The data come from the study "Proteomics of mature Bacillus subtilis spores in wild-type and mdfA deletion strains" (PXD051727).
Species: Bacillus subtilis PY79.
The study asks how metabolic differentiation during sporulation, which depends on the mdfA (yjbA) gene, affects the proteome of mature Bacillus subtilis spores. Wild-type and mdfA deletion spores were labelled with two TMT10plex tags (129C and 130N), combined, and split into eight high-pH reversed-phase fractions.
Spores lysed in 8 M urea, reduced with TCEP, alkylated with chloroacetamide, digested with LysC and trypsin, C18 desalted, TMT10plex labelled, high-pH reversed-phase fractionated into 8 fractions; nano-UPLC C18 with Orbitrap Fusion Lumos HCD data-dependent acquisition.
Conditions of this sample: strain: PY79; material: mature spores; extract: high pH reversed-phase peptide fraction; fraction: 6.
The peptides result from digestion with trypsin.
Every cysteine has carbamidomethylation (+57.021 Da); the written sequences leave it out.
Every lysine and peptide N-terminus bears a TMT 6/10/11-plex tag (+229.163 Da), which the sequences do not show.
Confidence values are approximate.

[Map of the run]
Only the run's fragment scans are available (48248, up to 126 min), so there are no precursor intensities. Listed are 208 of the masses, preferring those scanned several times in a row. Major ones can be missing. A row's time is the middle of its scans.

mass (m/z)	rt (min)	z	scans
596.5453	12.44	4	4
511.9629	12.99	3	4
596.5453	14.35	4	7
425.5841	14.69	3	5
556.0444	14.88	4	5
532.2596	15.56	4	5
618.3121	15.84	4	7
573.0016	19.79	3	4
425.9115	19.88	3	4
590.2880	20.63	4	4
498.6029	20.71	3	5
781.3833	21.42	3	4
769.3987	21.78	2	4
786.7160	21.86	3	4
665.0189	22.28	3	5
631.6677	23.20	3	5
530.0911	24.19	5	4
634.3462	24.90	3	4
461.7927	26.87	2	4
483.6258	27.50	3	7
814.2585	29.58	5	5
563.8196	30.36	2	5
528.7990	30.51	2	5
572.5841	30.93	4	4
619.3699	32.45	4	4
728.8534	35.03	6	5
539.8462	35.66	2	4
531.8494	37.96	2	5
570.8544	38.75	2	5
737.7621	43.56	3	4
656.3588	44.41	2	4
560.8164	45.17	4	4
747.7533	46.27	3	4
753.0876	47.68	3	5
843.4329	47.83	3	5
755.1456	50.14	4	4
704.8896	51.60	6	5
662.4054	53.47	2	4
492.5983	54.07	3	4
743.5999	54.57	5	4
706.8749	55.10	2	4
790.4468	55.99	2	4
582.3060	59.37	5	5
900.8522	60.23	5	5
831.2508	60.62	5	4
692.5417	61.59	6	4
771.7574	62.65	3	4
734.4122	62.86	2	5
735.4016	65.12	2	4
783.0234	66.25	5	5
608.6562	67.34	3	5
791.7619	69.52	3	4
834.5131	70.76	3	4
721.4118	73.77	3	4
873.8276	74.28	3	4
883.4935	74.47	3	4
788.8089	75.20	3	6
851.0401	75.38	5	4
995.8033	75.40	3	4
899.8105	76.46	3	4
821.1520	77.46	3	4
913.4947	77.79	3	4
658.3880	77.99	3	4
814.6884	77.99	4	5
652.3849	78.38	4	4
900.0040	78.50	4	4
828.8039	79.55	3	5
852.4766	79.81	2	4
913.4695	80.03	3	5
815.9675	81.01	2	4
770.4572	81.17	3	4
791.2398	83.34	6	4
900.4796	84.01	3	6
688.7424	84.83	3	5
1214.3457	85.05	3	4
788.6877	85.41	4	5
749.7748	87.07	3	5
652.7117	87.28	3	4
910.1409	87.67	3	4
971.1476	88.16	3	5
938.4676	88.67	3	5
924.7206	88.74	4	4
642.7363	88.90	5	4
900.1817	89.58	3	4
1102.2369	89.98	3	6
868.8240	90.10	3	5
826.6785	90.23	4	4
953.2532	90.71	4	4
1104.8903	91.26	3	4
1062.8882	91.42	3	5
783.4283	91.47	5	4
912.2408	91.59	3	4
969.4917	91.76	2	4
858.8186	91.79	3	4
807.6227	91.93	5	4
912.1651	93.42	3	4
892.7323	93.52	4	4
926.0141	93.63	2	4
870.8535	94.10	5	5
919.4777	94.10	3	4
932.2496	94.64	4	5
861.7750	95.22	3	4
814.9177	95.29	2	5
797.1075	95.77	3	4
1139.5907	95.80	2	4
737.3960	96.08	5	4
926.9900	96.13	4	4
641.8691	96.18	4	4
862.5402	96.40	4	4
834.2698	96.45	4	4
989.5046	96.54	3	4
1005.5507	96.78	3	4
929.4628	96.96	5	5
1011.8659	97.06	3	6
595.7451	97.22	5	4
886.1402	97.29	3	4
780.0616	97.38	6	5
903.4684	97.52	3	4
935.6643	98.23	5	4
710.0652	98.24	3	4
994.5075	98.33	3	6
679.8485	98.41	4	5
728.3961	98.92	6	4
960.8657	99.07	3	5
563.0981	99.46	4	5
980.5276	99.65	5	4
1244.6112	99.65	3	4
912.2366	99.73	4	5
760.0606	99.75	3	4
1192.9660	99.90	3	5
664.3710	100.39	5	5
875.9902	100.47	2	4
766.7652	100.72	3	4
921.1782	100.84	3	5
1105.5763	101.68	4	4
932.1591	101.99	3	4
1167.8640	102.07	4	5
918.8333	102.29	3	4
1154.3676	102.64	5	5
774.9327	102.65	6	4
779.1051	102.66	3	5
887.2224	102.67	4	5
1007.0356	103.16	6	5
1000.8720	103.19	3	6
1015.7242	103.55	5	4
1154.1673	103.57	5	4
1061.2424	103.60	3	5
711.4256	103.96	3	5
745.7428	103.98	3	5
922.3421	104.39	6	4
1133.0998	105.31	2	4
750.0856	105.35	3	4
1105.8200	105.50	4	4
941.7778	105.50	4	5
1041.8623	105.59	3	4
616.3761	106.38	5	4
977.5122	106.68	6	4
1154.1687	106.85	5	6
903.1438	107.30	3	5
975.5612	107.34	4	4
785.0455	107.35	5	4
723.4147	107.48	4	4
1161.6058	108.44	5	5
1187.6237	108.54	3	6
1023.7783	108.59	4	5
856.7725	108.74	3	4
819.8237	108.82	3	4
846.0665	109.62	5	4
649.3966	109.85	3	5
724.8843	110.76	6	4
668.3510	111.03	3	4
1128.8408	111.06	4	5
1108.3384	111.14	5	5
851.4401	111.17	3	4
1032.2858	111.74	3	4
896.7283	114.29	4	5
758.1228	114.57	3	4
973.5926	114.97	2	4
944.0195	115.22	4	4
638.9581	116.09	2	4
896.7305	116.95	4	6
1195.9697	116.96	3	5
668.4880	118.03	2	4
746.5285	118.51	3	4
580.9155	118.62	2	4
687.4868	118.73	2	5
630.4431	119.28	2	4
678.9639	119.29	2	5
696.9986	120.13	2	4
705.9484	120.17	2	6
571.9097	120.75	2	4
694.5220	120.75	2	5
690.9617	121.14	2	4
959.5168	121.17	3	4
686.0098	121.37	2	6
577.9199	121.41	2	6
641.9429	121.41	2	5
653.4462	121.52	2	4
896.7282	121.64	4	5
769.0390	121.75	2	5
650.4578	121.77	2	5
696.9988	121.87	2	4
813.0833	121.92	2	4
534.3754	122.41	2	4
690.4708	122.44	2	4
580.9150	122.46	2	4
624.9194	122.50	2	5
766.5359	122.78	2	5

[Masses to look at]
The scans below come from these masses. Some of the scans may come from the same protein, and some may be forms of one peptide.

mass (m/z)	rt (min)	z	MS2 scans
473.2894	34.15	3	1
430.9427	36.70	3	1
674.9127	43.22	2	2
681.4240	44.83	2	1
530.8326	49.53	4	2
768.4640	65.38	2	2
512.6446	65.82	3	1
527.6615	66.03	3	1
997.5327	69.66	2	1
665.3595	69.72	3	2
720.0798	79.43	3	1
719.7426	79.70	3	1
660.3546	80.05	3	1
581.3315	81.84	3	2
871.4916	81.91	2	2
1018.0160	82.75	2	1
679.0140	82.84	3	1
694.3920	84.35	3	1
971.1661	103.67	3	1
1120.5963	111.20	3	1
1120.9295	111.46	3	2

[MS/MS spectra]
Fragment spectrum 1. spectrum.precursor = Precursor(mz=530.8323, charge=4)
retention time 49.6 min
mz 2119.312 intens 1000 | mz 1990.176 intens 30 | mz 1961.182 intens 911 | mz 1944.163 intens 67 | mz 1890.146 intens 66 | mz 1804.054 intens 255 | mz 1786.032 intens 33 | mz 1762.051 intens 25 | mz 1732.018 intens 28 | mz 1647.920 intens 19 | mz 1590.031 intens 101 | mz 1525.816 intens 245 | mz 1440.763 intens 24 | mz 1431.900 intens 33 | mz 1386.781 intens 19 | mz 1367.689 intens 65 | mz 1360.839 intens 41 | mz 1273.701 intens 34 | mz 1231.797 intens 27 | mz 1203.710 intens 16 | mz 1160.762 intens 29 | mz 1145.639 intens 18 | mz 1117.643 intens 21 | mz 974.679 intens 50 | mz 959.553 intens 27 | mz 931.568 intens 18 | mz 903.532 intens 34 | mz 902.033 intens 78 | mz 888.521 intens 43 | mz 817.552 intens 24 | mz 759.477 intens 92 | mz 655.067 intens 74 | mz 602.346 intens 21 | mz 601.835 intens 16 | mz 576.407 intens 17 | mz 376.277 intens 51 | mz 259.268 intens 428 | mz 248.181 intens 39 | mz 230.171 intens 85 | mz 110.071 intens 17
Proposed peptide: GKDEAWGAIKK at M+1
Chance of being right: 90%
Close rivals: none
Peak assignments: 376.28 = y1 +K | 974.68 = y5 | 1160.76 = y6 +W | 1231.80 = y7 +A | 1360.84 = y8 +E | 759.48 = b3 +GKD | 888.52 = b4 +E | 959.55 = b5 +A | 1145.64 = b6 +W | 601.84 = b7^2+ +G | 1273.70 = b8 +A | 1386.78 = b9 +I | 931.57 = a5 | 1117.64 = a6 | 2119.31 = precursor | 230.17 = intact tag

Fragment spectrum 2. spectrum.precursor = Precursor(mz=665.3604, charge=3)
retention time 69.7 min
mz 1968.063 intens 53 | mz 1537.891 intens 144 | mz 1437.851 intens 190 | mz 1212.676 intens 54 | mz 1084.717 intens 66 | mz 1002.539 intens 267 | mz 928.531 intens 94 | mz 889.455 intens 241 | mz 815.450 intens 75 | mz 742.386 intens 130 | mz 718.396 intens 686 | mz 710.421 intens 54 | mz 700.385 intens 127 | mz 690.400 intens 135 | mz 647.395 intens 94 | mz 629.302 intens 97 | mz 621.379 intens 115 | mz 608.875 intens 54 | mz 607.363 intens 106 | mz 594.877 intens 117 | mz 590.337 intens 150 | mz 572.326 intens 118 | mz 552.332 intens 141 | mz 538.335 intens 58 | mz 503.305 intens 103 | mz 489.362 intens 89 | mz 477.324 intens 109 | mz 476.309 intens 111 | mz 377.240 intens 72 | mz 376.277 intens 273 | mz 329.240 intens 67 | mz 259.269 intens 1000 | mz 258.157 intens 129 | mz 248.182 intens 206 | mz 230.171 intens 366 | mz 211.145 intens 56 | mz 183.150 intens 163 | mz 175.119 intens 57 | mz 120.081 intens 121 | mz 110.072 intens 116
Proposed peptide: VSSSQPILFLQQDM(ox)R
Chance of being right: 99%
Close rivals: none
Peak assignments: 175.12 = y1 +R | 329.24 = b1 +V | 503.31 = b3 +SS | 590.34 = b4 +S | 718.40 = b5 +Q | 815.45 = b6 +P | 928.53 = b7 +I | 258.16 = y2-CH4SO | 629.30 = y5-CH4SO | 742.39 = y6-CH4SO | 889.46 = y7-CH4SO | 1002.54 = y8-CH4SO | 1212.68 = y10-CH4SO | 572.33 = b4-H2O | 700.39 = b5-H2O | 690.40 = a5 | 120.08 = imm F | 230.17 = intact tag

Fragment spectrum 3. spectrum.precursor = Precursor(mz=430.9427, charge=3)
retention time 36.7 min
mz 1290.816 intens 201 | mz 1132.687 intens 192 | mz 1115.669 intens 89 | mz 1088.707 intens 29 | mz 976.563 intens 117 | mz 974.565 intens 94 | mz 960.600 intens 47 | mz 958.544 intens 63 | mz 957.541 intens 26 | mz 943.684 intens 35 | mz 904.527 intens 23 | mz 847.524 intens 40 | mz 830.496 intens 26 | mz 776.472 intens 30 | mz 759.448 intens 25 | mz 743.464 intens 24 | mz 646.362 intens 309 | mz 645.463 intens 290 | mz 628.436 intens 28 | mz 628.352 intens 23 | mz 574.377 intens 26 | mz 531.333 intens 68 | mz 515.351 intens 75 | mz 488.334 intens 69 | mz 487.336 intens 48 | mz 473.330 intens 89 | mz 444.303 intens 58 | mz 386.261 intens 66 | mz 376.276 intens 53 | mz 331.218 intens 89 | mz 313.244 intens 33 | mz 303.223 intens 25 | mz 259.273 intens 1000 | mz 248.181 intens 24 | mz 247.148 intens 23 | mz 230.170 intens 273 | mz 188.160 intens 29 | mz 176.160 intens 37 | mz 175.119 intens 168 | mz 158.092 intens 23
Proposed peptide: TLSDIKR
Chance of being right: 99%
Close rivals: none
Peak assignments: 175.12 = y1 +R | 645.46 = y3 +IK | 847.52 = y5 +SD | 960.60 = y6 +L | 331.22 = b1 +T | 444.30 = b2 +L | 531.33 = b3 +S | 646.36 = b4 +D | 759.45 = b5 +I | 158.09 = y1-NH3 | 515.35 = y2-NH3 | 628.44 = y3-NH3 | 743.46 = y4-NH3 | 830.50 = y5-NH3 | 628.35 = b4-H2O | 303.22 = a1 | 1290.82 = precursor | 230.17 = intact tag

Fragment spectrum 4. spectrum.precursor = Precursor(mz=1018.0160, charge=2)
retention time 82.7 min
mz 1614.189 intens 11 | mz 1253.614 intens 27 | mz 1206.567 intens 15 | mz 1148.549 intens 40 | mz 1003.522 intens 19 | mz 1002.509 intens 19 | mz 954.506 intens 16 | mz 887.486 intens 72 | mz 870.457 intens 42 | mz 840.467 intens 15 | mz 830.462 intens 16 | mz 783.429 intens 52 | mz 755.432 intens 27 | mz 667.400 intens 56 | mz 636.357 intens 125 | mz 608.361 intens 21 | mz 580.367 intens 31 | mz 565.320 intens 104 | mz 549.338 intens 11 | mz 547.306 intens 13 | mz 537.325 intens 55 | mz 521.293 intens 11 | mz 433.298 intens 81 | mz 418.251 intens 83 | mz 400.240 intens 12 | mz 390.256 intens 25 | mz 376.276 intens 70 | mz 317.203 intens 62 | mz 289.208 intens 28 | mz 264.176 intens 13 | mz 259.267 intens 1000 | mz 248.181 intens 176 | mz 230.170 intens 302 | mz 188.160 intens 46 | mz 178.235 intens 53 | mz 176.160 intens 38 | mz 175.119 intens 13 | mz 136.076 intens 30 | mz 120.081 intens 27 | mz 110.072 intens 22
Proposed peptide: STFAFSYDGYSFGK
Chance of being right: 99%
Close rivals: none
Peak assignments: 376.28 = y1 +K | 433.30 = y2 +G | 580.37 = y3 +F | 667.40 = y4 +S | 830.46 = y5 +Y | 887.49 = y6 +G | 1002.51 = y7 +D | 317.20 = b1 +S | 418.25 = b2 +T | 565.32 = b3 +F | 636.36 = b4 +A | 783.43 = b5 +F | 870.46 = b6 +S | 1148.55 = b8 +YD | 400.24 = b2-H2O | 547.31 = b3-H2O | 289.21 = a1 | 390.26 = a2 | 537.33 = a3 | 608.36 = a4 | 755.43 = a5 | 120.08 = imm F | 136.08 = imm Y | 230.17 = intact tag

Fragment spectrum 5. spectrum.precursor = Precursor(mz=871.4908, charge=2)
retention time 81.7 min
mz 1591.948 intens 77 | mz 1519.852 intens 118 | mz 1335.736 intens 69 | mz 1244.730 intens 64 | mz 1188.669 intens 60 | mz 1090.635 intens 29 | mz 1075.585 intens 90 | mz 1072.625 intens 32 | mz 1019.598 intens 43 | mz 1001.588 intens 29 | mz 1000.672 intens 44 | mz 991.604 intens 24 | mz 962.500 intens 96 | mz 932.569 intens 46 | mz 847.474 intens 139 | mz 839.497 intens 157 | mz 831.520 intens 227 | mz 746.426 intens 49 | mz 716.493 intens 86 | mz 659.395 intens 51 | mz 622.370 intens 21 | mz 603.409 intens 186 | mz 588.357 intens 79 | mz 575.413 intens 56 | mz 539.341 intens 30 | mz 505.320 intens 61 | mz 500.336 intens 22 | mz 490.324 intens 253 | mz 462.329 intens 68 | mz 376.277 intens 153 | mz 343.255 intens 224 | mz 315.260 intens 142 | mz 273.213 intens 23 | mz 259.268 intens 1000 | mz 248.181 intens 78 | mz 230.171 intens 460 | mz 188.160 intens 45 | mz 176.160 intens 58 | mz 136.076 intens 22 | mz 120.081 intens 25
Proposed peptide: LFLLDTSAM(ox)EK
Chance of being right: 99%
Close rivals: none
Peak assignments: 376.28 = y1 +K | 505.32 = y2 +E | 343.26 = b1 +L | 490.32 = b2 +F | 603.41 = b3 +L | 716.49 = b4 +L | 831.52 = b5 +D | 932.57 = b6 +T | 1019.60 = b7 +S | 1090.64 = b8 +A | 588.36 = y3-CH4SO | 659.40 = y4-CH4SO | 746.43 = y5-CH4SO | 847.47 = y6-CH4SO | 962.50 = y7-CH4SO | 1075.59 = y8-CH4SO | 1188.67 = y9-CH4SO | 1335.74 = y10-CH4SO | 1001.59 = b7-H2O | 1072.63 = b8-H2O | 315.26 = a1 | 462.33 = a2 | 575.41 = a3 | 991.60 = a7 | 839.50 = precursor-CH4SO^2+ | 120.08 = imm F | 230.17 = intact tag

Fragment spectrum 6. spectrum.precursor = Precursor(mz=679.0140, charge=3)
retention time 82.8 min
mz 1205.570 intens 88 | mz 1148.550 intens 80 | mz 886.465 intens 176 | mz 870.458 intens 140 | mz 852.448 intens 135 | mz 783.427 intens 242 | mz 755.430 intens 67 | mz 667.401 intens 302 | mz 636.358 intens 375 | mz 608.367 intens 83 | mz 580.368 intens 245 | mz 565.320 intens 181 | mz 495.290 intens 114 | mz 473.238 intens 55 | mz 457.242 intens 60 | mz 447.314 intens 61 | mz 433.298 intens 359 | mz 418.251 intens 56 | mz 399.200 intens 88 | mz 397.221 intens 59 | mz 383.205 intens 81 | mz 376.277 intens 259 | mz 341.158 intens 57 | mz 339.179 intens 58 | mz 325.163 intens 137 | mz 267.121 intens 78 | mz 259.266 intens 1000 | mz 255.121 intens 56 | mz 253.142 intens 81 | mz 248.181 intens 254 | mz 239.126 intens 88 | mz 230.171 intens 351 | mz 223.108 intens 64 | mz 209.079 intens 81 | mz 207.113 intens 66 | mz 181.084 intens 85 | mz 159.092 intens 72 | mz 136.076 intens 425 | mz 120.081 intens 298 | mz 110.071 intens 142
The same neutral mass as scan 4, at another charge and at about the same time. The peaks in common include that scan's b4, b5, b6, b8, y1, y2, y3 and y4.
Proposed peptide: STFAFSYDGYSFGK
Chance of being right: 99%
Close rivals: none
Peak assignments: 376.28 = y1 +K | 433.30 = y2 +G | 580.37 = y3 +F | 667.40 = y4 +S | 418.25 = b2 +ST | 565.32 = b3 +F | 636.36 = b4 +A | 783.43 = b5 +F | 870.46 = b6 +S | 1148.55 = b8 +YD | 1205.57 = b9 +G | 852.45 = b6-H2O | 755.43 = a5 | 120.08 = imm F | 136.08 = imm Y | 230.17 = intact tag

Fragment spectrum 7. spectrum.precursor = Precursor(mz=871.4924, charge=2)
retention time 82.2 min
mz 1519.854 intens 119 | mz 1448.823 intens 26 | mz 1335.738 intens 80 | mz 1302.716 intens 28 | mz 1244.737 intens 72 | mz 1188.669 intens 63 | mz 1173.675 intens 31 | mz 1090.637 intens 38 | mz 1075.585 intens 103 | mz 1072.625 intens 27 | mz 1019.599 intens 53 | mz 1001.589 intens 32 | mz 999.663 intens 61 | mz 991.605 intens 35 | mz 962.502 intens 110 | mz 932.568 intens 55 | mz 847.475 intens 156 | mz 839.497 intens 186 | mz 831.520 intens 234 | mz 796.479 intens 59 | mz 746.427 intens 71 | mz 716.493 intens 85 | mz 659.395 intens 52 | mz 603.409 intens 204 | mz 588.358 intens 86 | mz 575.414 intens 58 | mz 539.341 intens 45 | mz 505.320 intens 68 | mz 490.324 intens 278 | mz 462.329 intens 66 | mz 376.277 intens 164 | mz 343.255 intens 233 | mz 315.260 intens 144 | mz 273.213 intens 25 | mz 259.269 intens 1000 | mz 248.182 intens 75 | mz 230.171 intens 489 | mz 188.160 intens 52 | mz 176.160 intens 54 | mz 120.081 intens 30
The same precursor as scan 5. The peaks in common include scan 5's b3, b4, b5, b6, b7, b8, y1 and y2.
Proposed peptide: LFLLDTSAM(ox)EK
Chance of being right: 99%
Close rivals: none
Peak assignments: 376.28 = y1 +K | 505.32 = y2 +E | 343.26 = b1 +L | 490.32 = b2 +F | 603.41 = b3 +L | 716.49 = b4 +L | 831.52 = b5 +D | 932.57 = b6 +T | 1019.60 = b7 +S | 1090.64 = b8 +A | 588.36 = y3-CH4SO | 659.40 = y4-CH4SO | 746.43 = y5-CH4SO | 847.48 = y6-CH4SO | 962.50 = y7-CH4SO | 1075.59 = y8-CH4SO | 1188.67 = y9-CH4SO | 1335.74 = y10-CH4SO | 1001.59 = b7-H2O | 1072.63 = b8-H2O | 1173.68 = b9-CH4SO | 1302.72 = b10-CH4SO | 315.26 = a1 | 462.33 = a2 | 575.41 = a3 | 991.61 = a7 | 839.50 = precursor-CH4SO^2+ | 120.08 = imm F | 230.17 = intact tag

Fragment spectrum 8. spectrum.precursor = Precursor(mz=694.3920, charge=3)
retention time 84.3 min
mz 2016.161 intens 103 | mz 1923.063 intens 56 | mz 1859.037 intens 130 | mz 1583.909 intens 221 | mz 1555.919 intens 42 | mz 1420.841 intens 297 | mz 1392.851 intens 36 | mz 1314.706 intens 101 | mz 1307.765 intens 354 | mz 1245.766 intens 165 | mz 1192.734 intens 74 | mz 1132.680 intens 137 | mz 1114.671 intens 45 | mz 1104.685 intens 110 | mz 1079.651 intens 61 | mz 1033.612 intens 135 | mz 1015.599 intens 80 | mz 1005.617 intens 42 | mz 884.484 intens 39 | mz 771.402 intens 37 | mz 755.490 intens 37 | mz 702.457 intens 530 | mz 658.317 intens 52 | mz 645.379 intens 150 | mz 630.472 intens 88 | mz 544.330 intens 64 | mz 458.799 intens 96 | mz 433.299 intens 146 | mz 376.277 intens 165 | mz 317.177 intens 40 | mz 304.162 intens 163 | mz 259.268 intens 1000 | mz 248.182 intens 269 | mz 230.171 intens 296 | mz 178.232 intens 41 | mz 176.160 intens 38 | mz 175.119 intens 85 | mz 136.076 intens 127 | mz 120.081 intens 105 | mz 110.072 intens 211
Proposed peptide: KDPFSVLIM(ox)GVDER at M+1
Chance of being right: 85%
Close rivals: none
Peak assignments: 175.12 = y1 +R | 304.16 = y2 +E | 702.46 = b2 +KD | 1033.61 = b5 +PFS | 1132.68 = b6 +V | 1245.77 = b7 +L | 658.32 = y6-CH4SO | 771.40 = y7-CH4SO | 884.48 = y8-CH4SO | 1314.71 = y12-CH4SO | 1015.60 = b5-H2O | 1114.67 = b6-H2O | 1005.62 = a5 | 1104.69 = a6 | 120.08 = imm F | 230.17 = intact tag

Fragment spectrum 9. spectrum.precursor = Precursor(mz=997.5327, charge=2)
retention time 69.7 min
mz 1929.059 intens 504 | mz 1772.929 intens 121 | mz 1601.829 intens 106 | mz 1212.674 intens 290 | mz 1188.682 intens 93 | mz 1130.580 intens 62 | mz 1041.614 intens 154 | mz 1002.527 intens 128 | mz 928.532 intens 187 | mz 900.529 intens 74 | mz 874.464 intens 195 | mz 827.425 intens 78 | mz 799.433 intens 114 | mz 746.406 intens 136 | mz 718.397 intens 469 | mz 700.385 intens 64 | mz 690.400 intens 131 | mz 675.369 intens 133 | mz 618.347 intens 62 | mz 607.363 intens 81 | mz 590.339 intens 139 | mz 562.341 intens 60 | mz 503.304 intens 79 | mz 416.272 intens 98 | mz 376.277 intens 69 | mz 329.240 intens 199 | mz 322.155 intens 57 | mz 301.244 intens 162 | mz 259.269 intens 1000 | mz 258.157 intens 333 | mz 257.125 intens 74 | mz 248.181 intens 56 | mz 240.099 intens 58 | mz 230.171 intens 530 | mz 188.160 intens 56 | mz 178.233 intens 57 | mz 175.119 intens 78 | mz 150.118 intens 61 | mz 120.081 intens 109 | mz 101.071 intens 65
The same neutral mass as scan 2, at another charge and at about the same time. Shared peaks include scan 2's b1, b3, b4, b5, b7 and y1.
Proposed peptide: VSSSQPILFLQQDM(ox)R
Chance of being right: 99%
Close rivals: none
Peak assignments: 175.12 = y1 +R | 322.16 = y2 +M(ox) | 329.24 = b1 +V | 416.27 = b2 +S | 503.30 = b3 +S | 590.34 = b4 +S | 718.40 = b5 +Q | 928.53 = b7 +PI | 1041.61 = b8 +L | 1188.68 = b9 +F | 258.16 = y2-CH4SO | 1212.67 = y10-CH4SO | 1601.83 = y14-CH4SO | 700.39 = b5-H2O | 301.24 = a1 | 562.34 = a4 | 690.40 = a5 | 101.07 = imm Q | 120.08 = imm F | 230.17 = intact tag

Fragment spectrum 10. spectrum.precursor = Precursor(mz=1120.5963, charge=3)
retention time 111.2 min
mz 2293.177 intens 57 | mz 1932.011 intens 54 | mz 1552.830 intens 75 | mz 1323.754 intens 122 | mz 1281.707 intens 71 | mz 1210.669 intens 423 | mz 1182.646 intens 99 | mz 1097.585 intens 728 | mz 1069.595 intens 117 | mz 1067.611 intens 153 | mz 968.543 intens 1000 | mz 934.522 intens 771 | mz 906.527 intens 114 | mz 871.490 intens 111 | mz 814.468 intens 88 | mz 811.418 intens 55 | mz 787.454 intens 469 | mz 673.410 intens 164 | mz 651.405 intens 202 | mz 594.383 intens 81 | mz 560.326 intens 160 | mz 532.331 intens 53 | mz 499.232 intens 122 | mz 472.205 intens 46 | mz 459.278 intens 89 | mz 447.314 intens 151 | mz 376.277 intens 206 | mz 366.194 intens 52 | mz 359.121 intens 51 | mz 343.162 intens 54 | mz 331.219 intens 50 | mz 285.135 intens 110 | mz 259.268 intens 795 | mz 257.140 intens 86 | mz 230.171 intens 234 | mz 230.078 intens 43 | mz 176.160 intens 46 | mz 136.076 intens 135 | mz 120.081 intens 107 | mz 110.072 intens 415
Proposed peptide: TQTLNFYIINDELHFVDVPGYGFAK
Chance of being right: 99%
Close rivals: none
Peak assignments: 376.28 = y1 +K | 447.31 = y2 +A | 594.38 = y3 +F | 651.41 = y4 +G | 814.47 = y5 +Y | 871.49 = y6 +G | 968.54 = y7 +P | 1067.61 = y8 +V | 1182.65 = y9 +D | 1281.71 = y10 +V | 331.22 = b1 +T | 459.28 = b2 +Q | 560.33 = b3 +T | 673.41 = b4 +L | 787.45 = b5 +N | 934.52 = b6 +F | 1097.59 = b7 +Y | 1210.67 = b8 +I | 1323.75 = b9 +I | 1552.83 = b11 +ND | 1932.01 = b14 +ELH | 2293.18 = b17 +FVD | 532.33 = a3 | 906.53 = a6 | 1069.60 = a7 | 230.08 = int ND | 257.14 = int HF-CO | 285.14 = int HF | 343.16 = int IND | 359.12 = int NDE | 472.21 = int INDE | 499.23 = int HFVD | 110.07 = imm H | 120.08 = imm F | 136.08 = imm Y | 230.17 = intact tag

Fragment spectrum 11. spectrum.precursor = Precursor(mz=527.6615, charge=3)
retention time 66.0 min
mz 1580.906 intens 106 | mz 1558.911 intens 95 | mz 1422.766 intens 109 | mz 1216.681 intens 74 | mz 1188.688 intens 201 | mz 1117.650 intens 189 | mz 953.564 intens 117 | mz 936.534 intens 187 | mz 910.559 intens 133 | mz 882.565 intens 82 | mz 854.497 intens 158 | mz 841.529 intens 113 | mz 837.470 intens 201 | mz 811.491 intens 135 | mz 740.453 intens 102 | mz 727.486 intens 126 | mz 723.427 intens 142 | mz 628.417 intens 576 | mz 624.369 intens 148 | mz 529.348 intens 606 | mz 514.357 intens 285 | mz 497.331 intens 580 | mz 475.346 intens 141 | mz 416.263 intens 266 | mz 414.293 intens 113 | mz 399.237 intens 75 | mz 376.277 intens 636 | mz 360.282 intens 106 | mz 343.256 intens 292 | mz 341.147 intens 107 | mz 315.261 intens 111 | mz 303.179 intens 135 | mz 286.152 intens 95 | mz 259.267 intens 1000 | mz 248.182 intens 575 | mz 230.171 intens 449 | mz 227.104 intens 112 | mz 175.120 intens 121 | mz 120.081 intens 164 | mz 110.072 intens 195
Proposed peptide: VSLVFM(ox)LAVK
Chance of being right: 85%
Close rivals: none
Peak assignments: 376.28 = y1 +K | 475.35 = y2 +V | 953.56 = y6 | 416.26 = b2 +VS | 529.35 = b3 +L | 628.42 = b4 +V | 936.53 = y6-NH3 | 120.08 = imm F

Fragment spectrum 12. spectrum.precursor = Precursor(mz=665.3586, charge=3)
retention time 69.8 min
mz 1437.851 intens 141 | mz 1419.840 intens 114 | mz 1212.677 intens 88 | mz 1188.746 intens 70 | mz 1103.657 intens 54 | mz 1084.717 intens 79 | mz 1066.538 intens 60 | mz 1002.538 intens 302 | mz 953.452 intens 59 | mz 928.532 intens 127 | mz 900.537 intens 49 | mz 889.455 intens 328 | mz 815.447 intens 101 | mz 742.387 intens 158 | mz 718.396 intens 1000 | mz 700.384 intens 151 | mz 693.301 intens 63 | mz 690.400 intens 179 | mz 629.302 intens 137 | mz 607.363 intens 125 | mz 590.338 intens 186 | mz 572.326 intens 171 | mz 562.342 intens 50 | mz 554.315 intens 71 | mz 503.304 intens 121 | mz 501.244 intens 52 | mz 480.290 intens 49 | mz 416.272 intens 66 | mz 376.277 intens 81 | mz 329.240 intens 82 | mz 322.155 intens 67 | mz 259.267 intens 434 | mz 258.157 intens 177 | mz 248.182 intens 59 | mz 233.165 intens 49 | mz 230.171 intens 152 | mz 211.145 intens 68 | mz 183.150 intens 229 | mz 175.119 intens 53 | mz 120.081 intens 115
Same neutral mass as scan 9, at another charge and at about the same time. Shared peaks include that scan's b1, b2, b3, b4, b5, b7, y1 and y2.
Proposed peptide: VSSSQPILFLQQDM(ox)R
Chance of being right: 99%
Close rivals: none
Peak assignments: 175.12 = y1 +R | 322.16 = y2 +M(ox) | 693.30 = y5 +QQD | 953.45 = y7 +FL | 1066.54 = y8 +L | 329.24 = b1 +V | 416.27 = b2 +S | 503.30 = b3 +S | 590.34 = b4 +S | 718.40 = b5 +Q | 815.45 = b6 +P | 928.53 = b7 +I | 258.16 = y2-CH4SO | 501.24 = y4-CH4SO | 629.30 = y5-CH4SO | 742.39 = y6-CH4SO | 889.46 = y7-CH4SO | 1002.54 = y8-CH4SO | 1212.68 = y10-CH4SO | 572.33 = b4-H2O | 700.38 = b5-H2O | 562.34 = a4 | 690.40 = a5 | 900.54 = a7 | 183.15 = int PI-CO | 211.15 = int PI | 120.08 = imm F | 230.17 = intact tag

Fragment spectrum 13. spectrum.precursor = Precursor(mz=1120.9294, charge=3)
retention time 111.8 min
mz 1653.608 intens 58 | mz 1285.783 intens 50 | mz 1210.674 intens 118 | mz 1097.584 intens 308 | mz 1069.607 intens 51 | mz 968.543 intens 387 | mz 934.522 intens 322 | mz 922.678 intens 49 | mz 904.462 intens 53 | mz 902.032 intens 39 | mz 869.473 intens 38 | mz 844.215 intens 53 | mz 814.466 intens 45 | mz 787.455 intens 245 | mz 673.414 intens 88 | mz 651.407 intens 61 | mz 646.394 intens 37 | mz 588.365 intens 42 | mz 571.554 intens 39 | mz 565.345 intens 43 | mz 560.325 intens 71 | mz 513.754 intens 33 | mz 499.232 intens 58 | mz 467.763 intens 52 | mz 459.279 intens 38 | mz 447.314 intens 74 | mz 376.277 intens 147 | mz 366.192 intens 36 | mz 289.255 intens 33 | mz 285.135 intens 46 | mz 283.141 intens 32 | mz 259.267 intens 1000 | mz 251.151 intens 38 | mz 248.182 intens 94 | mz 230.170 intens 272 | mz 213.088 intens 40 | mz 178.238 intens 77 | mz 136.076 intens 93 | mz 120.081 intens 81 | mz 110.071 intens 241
Proposed peptide: TQTLNFYIINDELHFVDVPGYGFAK at M+1
Chance of being right: 95%
Close rivals: none
Peak assignments: 376.28 = y1 +K | 447.31 = y2 +A | 651.41 = y4 +GF | 814.47 = y5 +Y | 968.54 = y7 +PG | 459.28 = b2 +TQ | 560.33 = b3 +T | 673.41 = b4 +L | 787.46 = b5 +N | 934.52 = b6 +F | 1097.58 = b7 +Y | 1210.67 = b8 +I | 251.15 = int LH | 285.14 = int HF | 499.23 = int HFVD | 110.07 = imm H | 120.08 = imm F | 136.08 = imm Y | 230.17 = intact tag

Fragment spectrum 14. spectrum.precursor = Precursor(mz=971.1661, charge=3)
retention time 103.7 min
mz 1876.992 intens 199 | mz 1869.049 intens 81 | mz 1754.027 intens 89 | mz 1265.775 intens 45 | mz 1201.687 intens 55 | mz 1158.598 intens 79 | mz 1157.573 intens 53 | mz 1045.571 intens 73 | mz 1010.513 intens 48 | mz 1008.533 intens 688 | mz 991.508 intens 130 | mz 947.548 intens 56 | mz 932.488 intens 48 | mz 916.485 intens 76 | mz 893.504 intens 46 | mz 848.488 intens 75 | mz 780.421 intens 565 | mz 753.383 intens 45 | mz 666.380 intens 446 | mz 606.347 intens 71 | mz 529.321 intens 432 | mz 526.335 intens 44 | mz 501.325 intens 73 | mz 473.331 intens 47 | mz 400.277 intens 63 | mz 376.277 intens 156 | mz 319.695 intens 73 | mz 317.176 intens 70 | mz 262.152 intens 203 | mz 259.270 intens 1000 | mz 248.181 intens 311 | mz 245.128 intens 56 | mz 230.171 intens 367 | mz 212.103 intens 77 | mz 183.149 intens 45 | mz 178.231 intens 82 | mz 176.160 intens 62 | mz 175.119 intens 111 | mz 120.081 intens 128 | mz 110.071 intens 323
Proposed peptide: TFQM(ox)LNNTTPFLVFLQQEAEHR at M+2
Chance of being right: 50%
Close rivals: none
Peak assignments: 175.12 = y1 +R | 1010.51 = y8 | 1157.57 = y9 +F | 606.35 = b3 +TFQ | 753.38 = b4 +M(ox) | 110.07 = imm H | 120.08 = imm F | 230.17 = intact tag

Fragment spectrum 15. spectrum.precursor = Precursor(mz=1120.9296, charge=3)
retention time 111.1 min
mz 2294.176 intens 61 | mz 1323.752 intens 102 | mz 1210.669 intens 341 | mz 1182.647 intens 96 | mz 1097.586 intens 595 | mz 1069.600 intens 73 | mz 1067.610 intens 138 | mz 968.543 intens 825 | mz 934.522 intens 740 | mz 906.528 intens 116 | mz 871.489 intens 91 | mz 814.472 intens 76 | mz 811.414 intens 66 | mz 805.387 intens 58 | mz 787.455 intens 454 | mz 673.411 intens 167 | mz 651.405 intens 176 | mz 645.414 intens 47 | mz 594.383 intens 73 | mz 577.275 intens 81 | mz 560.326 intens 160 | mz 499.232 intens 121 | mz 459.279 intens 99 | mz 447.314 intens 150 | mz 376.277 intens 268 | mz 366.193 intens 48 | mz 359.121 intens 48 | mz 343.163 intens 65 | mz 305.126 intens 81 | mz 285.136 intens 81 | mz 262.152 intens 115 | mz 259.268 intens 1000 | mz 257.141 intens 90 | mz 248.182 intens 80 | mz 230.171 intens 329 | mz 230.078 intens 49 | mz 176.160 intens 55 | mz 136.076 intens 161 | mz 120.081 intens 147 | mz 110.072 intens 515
Proposed peptide: TQTLNFYIINDELHFVDVPGYGFAK at M+1
Chance of being right: 80%
Close rivals: TQTLNFYIIN(deam)DELHFVDVPGYGFAK (prob. 5%)
Deamidation and a 13C precursor both add about 1 Da.
Peak assignments (top candidate): 376.28 = y1 +K | 447.31 = y2 +A | 594.38 = y3 +F | 651.41 = y4 +G | 814.47 = y5 +Y | 871.49 = y6 +G | 968.54 = y7 +P | 1067.61 = y8 +V | 1182.65 = y9 +D | 459.28 = b2 +TQ | 560.33 = b3 +T | 673.41 = b4 +L | 787.46 = b5 +N | 934.52 = b6 +F | 1097.59 = b7 +Y | 1210.67 = b8 +I | 1323.75 = b9 +I | 645.41 = a4 | 906.53 = a6 | 230.08 = int ND | 257.14 = int HF-CO | 285.14 = int HF | 343.16 = int IND | 359.12 = int NDE | 499.23 = int HFVD | 110.07 = imm H | 120.08 = imm F | 136.08 = imm Y | 230.17 = intact tag

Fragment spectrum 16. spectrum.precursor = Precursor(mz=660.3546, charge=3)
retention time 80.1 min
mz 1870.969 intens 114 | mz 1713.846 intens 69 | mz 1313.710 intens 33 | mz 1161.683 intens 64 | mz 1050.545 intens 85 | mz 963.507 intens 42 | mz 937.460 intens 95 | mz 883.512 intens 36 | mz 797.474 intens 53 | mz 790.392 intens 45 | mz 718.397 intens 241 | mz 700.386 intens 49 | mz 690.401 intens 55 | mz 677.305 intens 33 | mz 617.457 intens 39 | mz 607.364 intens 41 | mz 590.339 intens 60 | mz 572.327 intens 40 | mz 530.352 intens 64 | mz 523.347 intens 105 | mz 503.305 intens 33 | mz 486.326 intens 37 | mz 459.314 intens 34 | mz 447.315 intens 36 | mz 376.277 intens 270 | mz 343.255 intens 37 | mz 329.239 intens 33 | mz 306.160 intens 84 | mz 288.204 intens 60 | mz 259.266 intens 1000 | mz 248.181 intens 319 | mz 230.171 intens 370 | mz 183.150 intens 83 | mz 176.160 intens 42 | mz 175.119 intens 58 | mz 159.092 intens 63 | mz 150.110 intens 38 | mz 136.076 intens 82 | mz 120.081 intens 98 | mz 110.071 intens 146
Proposed peptide: VSSSQPILFLQQDMR at M+1
Chance of being right: 90%
Close rivals: none
Peak assignments: 175.12 = y1 +R | 306.16 = y2 +M | 677.31 = y5 +QQD | 790.39 = y6 +L | 937.46 = y7 +F | 1050.55 = y8 +L | 329.24 = b1 +V | 503.31 = b3 +SS | 590.34 = b4 +S | 718.40 = b5 +Q | 572.33 = b4-H2O | 700.39 = b5-H2O | 690.40 = a5 | 120.08 = imm F | 230.17 = intact tag

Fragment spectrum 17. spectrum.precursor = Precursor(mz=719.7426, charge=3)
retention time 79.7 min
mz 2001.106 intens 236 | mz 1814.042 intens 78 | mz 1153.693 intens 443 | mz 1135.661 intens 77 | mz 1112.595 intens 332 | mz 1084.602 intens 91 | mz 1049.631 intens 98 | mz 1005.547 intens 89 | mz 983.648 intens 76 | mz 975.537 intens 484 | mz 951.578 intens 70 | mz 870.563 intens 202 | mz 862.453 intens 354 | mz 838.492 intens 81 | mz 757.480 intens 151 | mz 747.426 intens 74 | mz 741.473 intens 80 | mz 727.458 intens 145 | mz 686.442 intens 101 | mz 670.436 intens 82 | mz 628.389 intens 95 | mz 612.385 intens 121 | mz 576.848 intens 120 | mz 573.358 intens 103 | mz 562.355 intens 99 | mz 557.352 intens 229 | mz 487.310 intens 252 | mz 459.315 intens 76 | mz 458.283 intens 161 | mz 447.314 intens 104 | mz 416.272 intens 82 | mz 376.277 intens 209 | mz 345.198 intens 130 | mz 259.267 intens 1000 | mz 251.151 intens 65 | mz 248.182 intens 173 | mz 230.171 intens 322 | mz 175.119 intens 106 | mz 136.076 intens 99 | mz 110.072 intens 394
Proposed peptide: DLVIGYDSPLSRPLNLR
Chance of being right: 99%
Close rivals: none
Peak assignments: 175.12 = y1 +R | 612.39 = y5 | 576.85 = y10^2+ | 345.20 = b1 +D | 458.28 = b2 +L | 557.35 = b3 +V | 670.44 = b4 +I | 727.46 = b5 +G | 1005.55 = b7 +YD | 838.49 = y7-NH3 | 951.58 = y8-NH3 | 1135.66 = y10-NH3 | 136.08 = imm Y | 230.17 = intact tag

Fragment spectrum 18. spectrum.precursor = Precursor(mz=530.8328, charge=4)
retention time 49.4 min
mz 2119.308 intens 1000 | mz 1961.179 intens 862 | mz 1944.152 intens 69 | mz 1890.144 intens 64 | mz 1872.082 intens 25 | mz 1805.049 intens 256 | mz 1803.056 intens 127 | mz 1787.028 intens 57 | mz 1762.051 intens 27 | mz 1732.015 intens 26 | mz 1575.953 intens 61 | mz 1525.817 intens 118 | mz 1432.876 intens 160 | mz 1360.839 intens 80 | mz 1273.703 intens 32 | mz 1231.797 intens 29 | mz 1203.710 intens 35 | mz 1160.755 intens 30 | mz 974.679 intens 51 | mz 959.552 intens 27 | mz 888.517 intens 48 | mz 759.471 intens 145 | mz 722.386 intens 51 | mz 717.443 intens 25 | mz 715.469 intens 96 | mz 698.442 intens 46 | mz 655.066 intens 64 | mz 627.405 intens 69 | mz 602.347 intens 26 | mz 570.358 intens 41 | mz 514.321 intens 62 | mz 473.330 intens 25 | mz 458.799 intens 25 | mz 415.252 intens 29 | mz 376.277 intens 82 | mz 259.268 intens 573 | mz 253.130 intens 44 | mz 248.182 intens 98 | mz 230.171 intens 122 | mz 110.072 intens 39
Proposed peptide: GKDEAWGAIKK at M+1
Chance of being right: 90%
Close rivals: none
Peak assignments: 376.28 = y1 +K | 974.68 = y5 | 1160.76 = y6 +W | 1231.80 = y7 +A | 1360.84 = y8 +E | 759.47 = b3 +GKD | 888.52 = b4 +E | 959.55 = b5 +A | 1273.70 = b8 +WGA | 2119.31 = precursor | 230.17 = intact tag

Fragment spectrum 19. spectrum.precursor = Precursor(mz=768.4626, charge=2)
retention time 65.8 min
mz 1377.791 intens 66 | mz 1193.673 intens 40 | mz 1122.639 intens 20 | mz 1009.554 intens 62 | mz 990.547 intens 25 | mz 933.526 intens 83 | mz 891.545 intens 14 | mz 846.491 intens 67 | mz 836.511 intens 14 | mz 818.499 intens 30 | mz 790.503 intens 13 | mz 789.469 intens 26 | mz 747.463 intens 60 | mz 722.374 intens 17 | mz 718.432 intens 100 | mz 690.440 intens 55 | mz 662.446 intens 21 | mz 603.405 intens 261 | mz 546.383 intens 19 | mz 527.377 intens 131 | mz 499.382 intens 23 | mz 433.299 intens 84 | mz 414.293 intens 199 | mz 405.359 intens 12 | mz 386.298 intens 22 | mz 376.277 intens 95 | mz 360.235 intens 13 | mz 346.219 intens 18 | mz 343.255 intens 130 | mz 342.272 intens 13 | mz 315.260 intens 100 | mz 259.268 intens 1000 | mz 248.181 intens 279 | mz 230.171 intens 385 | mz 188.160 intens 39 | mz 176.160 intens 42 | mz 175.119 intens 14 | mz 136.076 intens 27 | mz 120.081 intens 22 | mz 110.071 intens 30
Proposed peptide: IALYGAN(deam)GIGK
Chance of being right: 99%
Close rivals: none
Peak assignments: 376.28 = y1 +K | 433.30 = y2 +G | 546.38 = y3 +I | 603.41 = y4 +G | 718.43 = y5 +N(deam) | 789.47 = y6 +A | 846.49 = y7 +G | 1009.55 = y8 +Y | 1122.64 = y9 +L | 1193.67 = y10 +A | 343.26 = b1 +I | 414.29 = b2 +A | 527.38 = b3 +L | 690.44 = b4 +Y | 747.46 = b5 +G | 818.50 = b6 +A | 933.53 = b7 +N(deam) | 990.55 = b8 +G | 315.26 = a1 | 386.30 = a2 | 499.38 = a3 | 662.45 = a4 | 790.50 = a6 | 136.08 = imm Y | 230.17 = intact tag

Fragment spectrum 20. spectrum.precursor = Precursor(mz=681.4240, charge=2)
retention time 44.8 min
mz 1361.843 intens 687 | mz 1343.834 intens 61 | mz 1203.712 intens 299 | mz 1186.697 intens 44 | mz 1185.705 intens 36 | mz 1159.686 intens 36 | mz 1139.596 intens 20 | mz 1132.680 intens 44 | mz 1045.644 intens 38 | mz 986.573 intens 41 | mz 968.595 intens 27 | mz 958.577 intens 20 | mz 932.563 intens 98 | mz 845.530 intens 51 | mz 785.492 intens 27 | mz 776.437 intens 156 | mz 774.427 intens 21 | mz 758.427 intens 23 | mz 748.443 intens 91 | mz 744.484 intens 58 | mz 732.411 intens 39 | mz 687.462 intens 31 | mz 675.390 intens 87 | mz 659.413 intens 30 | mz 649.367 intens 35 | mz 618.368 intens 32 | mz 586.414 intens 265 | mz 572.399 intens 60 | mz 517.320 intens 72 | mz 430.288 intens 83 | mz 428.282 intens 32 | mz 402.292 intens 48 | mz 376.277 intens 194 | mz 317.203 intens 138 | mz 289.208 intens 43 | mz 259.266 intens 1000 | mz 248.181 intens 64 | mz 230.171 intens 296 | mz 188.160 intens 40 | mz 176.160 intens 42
Proposed peptide: SISTGTPLK
Chance of being right: 99%
Close rivals: none
Peak assignments: 376.28 = y1 +K | 586.41 = y3 +PL | 687.46 = y4 +T | 744.48 = y5 +G | 845.53 = y6 +T | 932.56 = y7 +S | 1045.64 = y8 +I | 317.20 = b1 +S | 430.29 = b2 +I | 517.32 = b3 +S | 618.37 = b4 +T | 675.39 = b5 +G | 776.44 = b6 +T | 986.57 = b8 +PL | 758.43 = b6-H2O | 289.21 = a1 | 402.29 = a2 | 748.44 = a6 | 958.58 = a8 | 1361.84 = precursor | 230.17 = intact tag

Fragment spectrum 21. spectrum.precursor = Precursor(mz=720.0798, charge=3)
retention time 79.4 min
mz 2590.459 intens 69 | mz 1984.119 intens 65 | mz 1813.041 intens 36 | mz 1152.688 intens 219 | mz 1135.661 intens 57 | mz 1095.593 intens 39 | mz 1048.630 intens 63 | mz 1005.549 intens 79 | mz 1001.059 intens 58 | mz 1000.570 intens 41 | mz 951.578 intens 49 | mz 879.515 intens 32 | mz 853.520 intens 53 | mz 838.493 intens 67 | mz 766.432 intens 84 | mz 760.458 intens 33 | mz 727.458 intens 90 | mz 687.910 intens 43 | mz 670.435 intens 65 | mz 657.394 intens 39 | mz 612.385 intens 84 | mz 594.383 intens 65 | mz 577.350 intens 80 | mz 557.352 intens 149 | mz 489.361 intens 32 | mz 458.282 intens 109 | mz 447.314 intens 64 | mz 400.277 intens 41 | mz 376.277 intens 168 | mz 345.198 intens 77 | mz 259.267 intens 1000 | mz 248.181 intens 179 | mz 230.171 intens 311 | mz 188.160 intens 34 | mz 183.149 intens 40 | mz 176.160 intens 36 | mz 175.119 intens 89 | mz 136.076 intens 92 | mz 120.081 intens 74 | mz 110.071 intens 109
Proposed peptide: DLVIGYDSPLSRPLNLR at M+1
Chance of being right: 99%
Close rivals: none
Peak assignments: 175.12 = y1 +R | 612.39 = y5 | 1152.69 = y10 | 1813.04 = y16 | 345.20 = b1 +D | 458.28 = b2 +L | 557.35 = b3 +V | 670.44 = b4 +I | 727.46 = b5 +G | 1005.55 = b7 +YD | 838.49 = y7-NH3 | 951.58 = y8-NH3 | 1048.63 = y9-NH3 | 1135.66 = y10-NH3 | 136.08 = imm Y | 230.17 = intact tag

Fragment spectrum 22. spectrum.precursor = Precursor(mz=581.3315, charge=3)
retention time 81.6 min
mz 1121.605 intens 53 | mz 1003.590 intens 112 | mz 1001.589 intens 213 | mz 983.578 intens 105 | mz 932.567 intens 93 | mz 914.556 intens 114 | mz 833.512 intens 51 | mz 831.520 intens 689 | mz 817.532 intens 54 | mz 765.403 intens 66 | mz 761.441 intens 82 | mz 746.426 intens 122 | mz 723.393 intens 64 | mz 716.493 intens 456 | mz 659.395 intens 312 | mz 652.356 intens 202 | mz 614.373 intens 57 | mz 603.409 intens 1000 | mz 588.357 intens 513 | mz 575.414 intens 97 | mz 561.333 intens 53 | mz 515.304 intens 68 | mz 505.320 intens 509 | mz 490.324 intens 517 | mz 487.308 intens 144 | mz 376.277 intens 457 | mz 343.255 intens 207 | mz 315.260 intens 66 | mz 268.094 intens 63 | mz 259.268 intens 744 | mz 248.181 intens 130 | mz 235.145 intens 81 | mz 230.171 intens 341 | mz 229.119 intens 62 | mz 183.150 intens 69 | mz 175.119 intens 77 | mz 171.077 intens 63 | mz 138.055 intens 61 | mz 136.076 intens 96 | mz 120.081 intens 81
Same neutral mass as scan 7, at another charge. Shared peaks include that scan's b1, b2, b3, b4, b5, b6, y1 and y2.
Proposed peptide: LFLLDTSAM(ox)EK
Chance of being right: 99%
Close rivals: none
Peak assignments: 376.28 = y1 +K | 505.32 = y2 +E | 652.36 = y3 +M(ox) | 723.39 = y4 +A | 343.26 = b1 +L | 490.32 = b2 +F | 603.41 = b3 +L | 716.49 = b4 +L | 831.52 = b5 +D | 932.57 = b6 +T | 487.31 = y2-H2O | 588.36 = y3-CH4SO | 659.40 = y4-CH4SO | 746.43 = y5-CH4SO | 914.56 = b6-H2O | 1001.59 = b7-H2O | 315.26 = a1 | 575.41 = a3 | 229.12 = int LD | 120.08 = imm F | 230.17 = intact tag

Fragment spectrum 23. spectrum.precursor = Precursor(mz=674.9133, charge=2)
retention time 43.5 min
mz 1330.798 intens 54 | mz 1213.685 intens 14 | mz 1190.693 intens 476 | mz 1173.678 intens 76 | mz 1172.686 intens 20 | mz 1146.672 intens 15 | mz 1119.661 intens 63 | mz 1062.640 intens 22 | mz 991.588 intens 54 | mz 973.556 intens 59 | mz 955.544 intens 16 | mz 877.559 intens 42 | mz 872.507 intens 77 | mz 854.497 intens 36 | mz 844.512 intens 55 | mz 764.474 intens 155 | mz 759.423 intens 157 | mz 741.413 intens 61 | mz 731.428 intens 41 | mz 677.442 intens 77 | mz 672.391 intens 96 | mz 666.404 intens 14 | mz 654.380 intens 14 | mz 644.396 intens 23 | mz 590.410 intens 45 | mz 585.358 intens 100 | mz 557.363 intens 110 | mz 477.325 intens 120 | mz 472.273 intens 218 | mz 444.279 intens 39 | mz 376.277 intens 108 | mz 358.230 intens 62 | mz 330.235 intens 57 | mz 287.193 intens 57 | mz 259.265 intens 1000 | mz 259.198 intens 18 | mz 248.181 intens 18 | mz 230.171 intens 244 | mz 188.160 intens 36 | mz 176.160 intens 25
Proposed peptide: GANISSITK
Chance of being right: 99%
Close rivals: none
Peak assignments: 376.28 = y1 +K | 477.33 = y2 +T | 590.41 = y3 +I | 677.44 = y4 +S | 764.47 = y5 +S | 877.56 = y6 +I | 1062.64 = y8 +AN | 287.19 = b1 +G | 358.23 = b2 +A | 472.27 = b3 +N | 585.36 = b4 +I | 672.39 = b5 +S | 759.42 = b6 +S | 872.51 = b7 +I | 973.56 = b8 +T | 654.38 = b5-H2O | 741.41 = b6-H2O | 854.50 = b7-H2O | 955.54 = b8-H2O | 259.20 = a1 | 330.24 = a2 | 444.28 = a3 | 557.36 = a4 | 644.40 = a5 | 731.43 = a6 | 844.51 = a7 | 666.40 = precursor-NH3^2+ | 230.17 = intact tag

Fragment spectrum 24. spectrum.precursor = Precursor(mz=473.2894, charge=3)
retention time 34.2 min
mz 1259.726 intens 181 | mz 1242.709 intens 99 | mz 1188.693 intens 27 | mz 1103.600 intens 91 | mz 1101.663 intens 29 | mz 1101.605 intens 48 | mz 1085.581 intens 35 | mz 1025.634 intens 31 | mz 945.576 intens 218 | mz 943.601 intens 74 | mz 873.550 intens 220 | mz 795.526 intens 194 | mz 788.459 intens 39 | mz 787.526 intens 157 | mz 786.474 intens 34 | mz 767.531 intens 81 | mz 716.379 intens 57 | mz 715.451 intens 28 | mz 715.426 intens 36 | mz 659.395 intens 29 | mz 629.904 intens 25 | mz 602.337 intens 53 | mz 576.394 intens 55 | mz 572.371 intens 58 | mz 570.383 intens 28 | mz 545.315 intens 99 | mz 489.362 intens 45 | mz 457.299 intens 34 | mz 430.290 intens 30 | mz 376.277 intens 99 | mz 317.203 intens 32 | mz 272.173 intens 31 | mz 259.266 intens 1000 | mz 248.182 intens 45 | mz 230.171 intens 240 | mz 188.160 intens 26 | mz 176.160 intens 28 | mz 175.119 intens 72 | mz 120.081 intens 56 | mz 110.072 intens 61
Proposed peptide: SLDGNLGKR
Chance of being right: 99%
Close rivals: none
Peak assignments: 175.12 = y1 +R | 873.55 = y6 | 1101.66 = y8 +LD | 317.20 = b1 +S | 430.29 = b2 +L | 545.32 = b3 +D | 602.34 = b4 +G | 716.38 = b5 +N | 572.37 = y3-NH3 | 230.17 = intact tag

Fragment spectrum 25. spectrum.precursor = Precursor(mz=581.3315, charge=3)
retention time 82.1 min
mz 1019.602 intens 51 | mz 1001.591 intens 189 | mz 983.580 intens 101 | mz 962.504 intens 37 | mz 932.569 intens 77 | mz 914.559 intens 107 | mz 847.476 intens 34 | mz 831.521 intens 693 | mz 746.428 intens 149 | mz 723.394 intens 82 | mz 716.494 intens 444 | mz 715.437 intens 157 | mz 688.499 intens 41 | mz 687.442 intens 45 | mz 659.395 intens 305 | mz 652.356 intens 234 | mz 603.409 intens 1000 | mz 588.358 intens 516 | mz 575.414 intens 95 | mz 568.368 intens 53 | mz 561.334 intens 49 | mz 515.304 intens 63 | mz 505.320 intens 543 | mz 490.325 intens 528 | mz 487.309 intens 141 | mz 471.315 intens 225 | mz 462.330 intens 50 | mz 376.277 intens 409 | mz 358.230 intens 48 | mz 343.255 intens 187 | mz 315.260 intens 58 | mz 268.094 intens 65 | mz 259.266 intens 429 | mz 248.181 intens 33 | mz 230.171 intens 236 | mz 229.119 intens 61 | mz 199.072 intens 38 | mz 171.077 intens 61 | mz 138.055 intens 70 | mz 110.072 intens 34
Same precursor as scan 22. The peaks in common include that scan's b3, b4, b5, b6, y1, y2, y3 and y4.
Proposed peptide: LFLLDTSAM(ox)EK
Chance of being right: 99%
Close rivals: none
Peak assignments: 376.28 = y1 +K | 505.32 = y2 +E | 652.36 = y3 +M(ox) | 723.39 = y4 +A | 343.26 = b1 +L | 490.33 = b2 +F | 603.41 = b3 +L | 716.49 = b4 +L | 831.52 = b5 +D | 932.57 = b6 +T | 1019.60 = b7 +S | 487.31 = y2-H2O | 588.36 = y3-CH4SO | 659.40 = y4-CH4SO | 746.43 = y5-CH4SO | 847.48 = y6-CH4SO | 962.50 = y7-CH4SO | 914.56 = b6-H2O | 1001.59 = b7-H2O | 315.26 = a1 | 462.33 = a2 | 575.41 = a3 | 688.50 = a4 | 229.12 = int LD | 230.17 = intact tag

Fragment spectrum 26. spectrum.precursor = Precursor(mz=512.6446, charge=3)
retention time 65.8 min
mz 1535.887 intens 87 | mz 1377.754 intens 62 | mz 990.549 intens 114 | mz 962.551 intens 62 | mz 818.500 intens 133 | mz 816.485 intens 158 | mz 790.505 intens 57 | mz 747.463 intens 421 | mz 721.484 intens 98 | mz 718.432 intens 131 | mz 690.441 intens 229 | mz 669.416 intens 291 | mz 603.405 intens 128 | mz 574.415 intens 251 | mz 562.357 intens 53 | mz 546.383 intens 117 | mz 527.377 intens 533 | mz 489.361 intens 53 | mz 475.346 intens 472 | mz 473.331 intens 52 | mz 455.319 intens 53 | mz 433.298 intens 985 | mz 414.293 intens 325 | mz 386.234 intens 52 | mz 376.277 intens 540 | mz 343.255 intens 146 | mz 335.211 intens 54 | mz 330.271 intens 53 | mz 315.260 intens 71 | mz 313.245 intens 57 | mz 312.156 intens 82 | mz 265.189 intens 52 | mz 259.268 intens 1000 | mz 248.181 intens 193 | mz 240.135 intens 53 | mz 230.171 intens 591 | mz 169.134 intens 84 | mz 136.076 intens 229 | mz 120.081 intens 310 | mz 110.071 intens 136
Same neutral mass as scan 19, at another charge and at about the same time. The peaks in common include that scan's b5, b6, b8, y1, y2, y3, y4 and y5.
Proposed peptide: IALYGAN(deam)GIGK
Chance of being right: 99%
Close rivals: none
Peak assignments: 376.28 = y1 +K | 433.30 = y2 +G | 546.38 = y3 +I | 603.41 = y4 +G | 718.43 = y5 +N(deam) | 343.26 = b1 +I | 414.29 = b2 +A | 527.38 = b3 +L | 690.44 = b4 +Y | 747.46 = b5 +G | 818.50 = b6 +A | 990.55 = b8 +N(deam)G | 315.26 = a1 | 790.51 = a6 | 962.55 = a8 | 136.08 = imm Y | 230.17 = intact tag

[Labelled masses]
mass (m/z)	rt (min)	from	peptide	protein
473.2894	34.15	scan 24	SLDGNLGKR	veg
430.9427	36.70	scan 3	TLSDIKR	veg
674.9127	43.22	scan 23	GANISSITK	tagU
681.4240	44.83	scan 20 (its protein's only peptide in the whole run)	SISTGTPLK	tyrS2 (rests on one peptide)
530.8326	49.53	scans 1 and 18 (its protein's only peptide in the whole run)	GKDEAWGAIKK at M+1	engB (rests on one peptide)
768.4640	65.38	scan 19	IALYGAN(deam)GIGK	yfmM
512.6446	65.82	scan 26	IALYGAN(deam)GIGK	yfmM
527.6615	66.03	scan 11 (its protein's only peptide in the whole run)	VSLVFM(ox)LAVK	manR (rests on one peptide)
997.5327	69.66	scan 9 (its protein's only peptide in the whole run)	VSSSQPILFLQQDM(ox)R	yqeM (rests on one peptide)
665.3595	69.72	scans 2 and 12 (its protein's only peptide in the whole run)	VSSSQPILFLQQDM(ox)R	yqeM (rests on one peptide)
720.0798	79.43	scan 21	DLVIGYDSPLSRPLNLR at M+1	yfmM
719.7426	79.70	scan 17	DLVIGYDSPLSRPLNLR	yfmM
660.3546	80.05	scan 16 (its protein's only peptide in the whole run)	VSSSQPILFLQQDMR at M+1	yqeM (rests on one peptide)
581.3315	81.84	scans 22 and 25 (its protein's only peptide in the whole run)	LFLLDTSAM(ox)EK	glpP (rests on one peptide)
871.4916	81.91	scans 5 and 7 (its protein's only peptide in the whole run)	LFLLDTSAM(ox)EK	glpP (rests on one peptide)
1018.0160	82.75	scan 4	STFAFSYDGYSFGK	tagU
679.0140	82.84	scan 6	STFAFSYDGYSFGK	tagU
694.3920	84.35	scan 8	KDPFSVLIM(ox)GVDER at M+1	tagU
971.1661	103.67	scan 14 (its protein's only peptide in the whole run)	TFQM(ox)LNNTTPFLVFLQQEAEHR at M+2 (uncertain)	manR, if the peptide is right (rests on one peptide)
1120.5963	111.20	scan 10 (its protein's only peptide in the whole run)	TQTLNFYIINDELHFVDVPGYGFAK	engB (rests on one peptide)
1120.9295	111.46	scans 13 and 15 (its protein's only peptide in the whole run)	TQTLNFYIINDELHFVDVPGYGFAK at M+1	engB (rests on one peptide)

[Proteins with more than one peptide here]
- Scans 1, 10, 13, 15 and 18: 2 peptides of Probable GTP-binding protein EngB (engB, P38424). These scans cover residues 59-83 and 181-191 of its 195 residues.
- Scans 3 and 24: 2 peptides of Protein Veg (veg, P37466). These scans cover residues 4-19 of its 86 residues.
- Scans 4, 6, 8 and 23: 3 peptides of Polyisoprenyl-teichoic acid--peptidoglycan teichoic acid transferase TagU (tagU, Q02115). These scans cover residues 64-77, 170-183 and 225-233 of its 306 residues.
- Scans 17, 19, 21 and 26: 2 peptides of Uncharacterized ABC transporter ATP-binding protein YfmM (yfmM, O34512). These scans cover residues 330-346 and 353-363 of its 518 residues.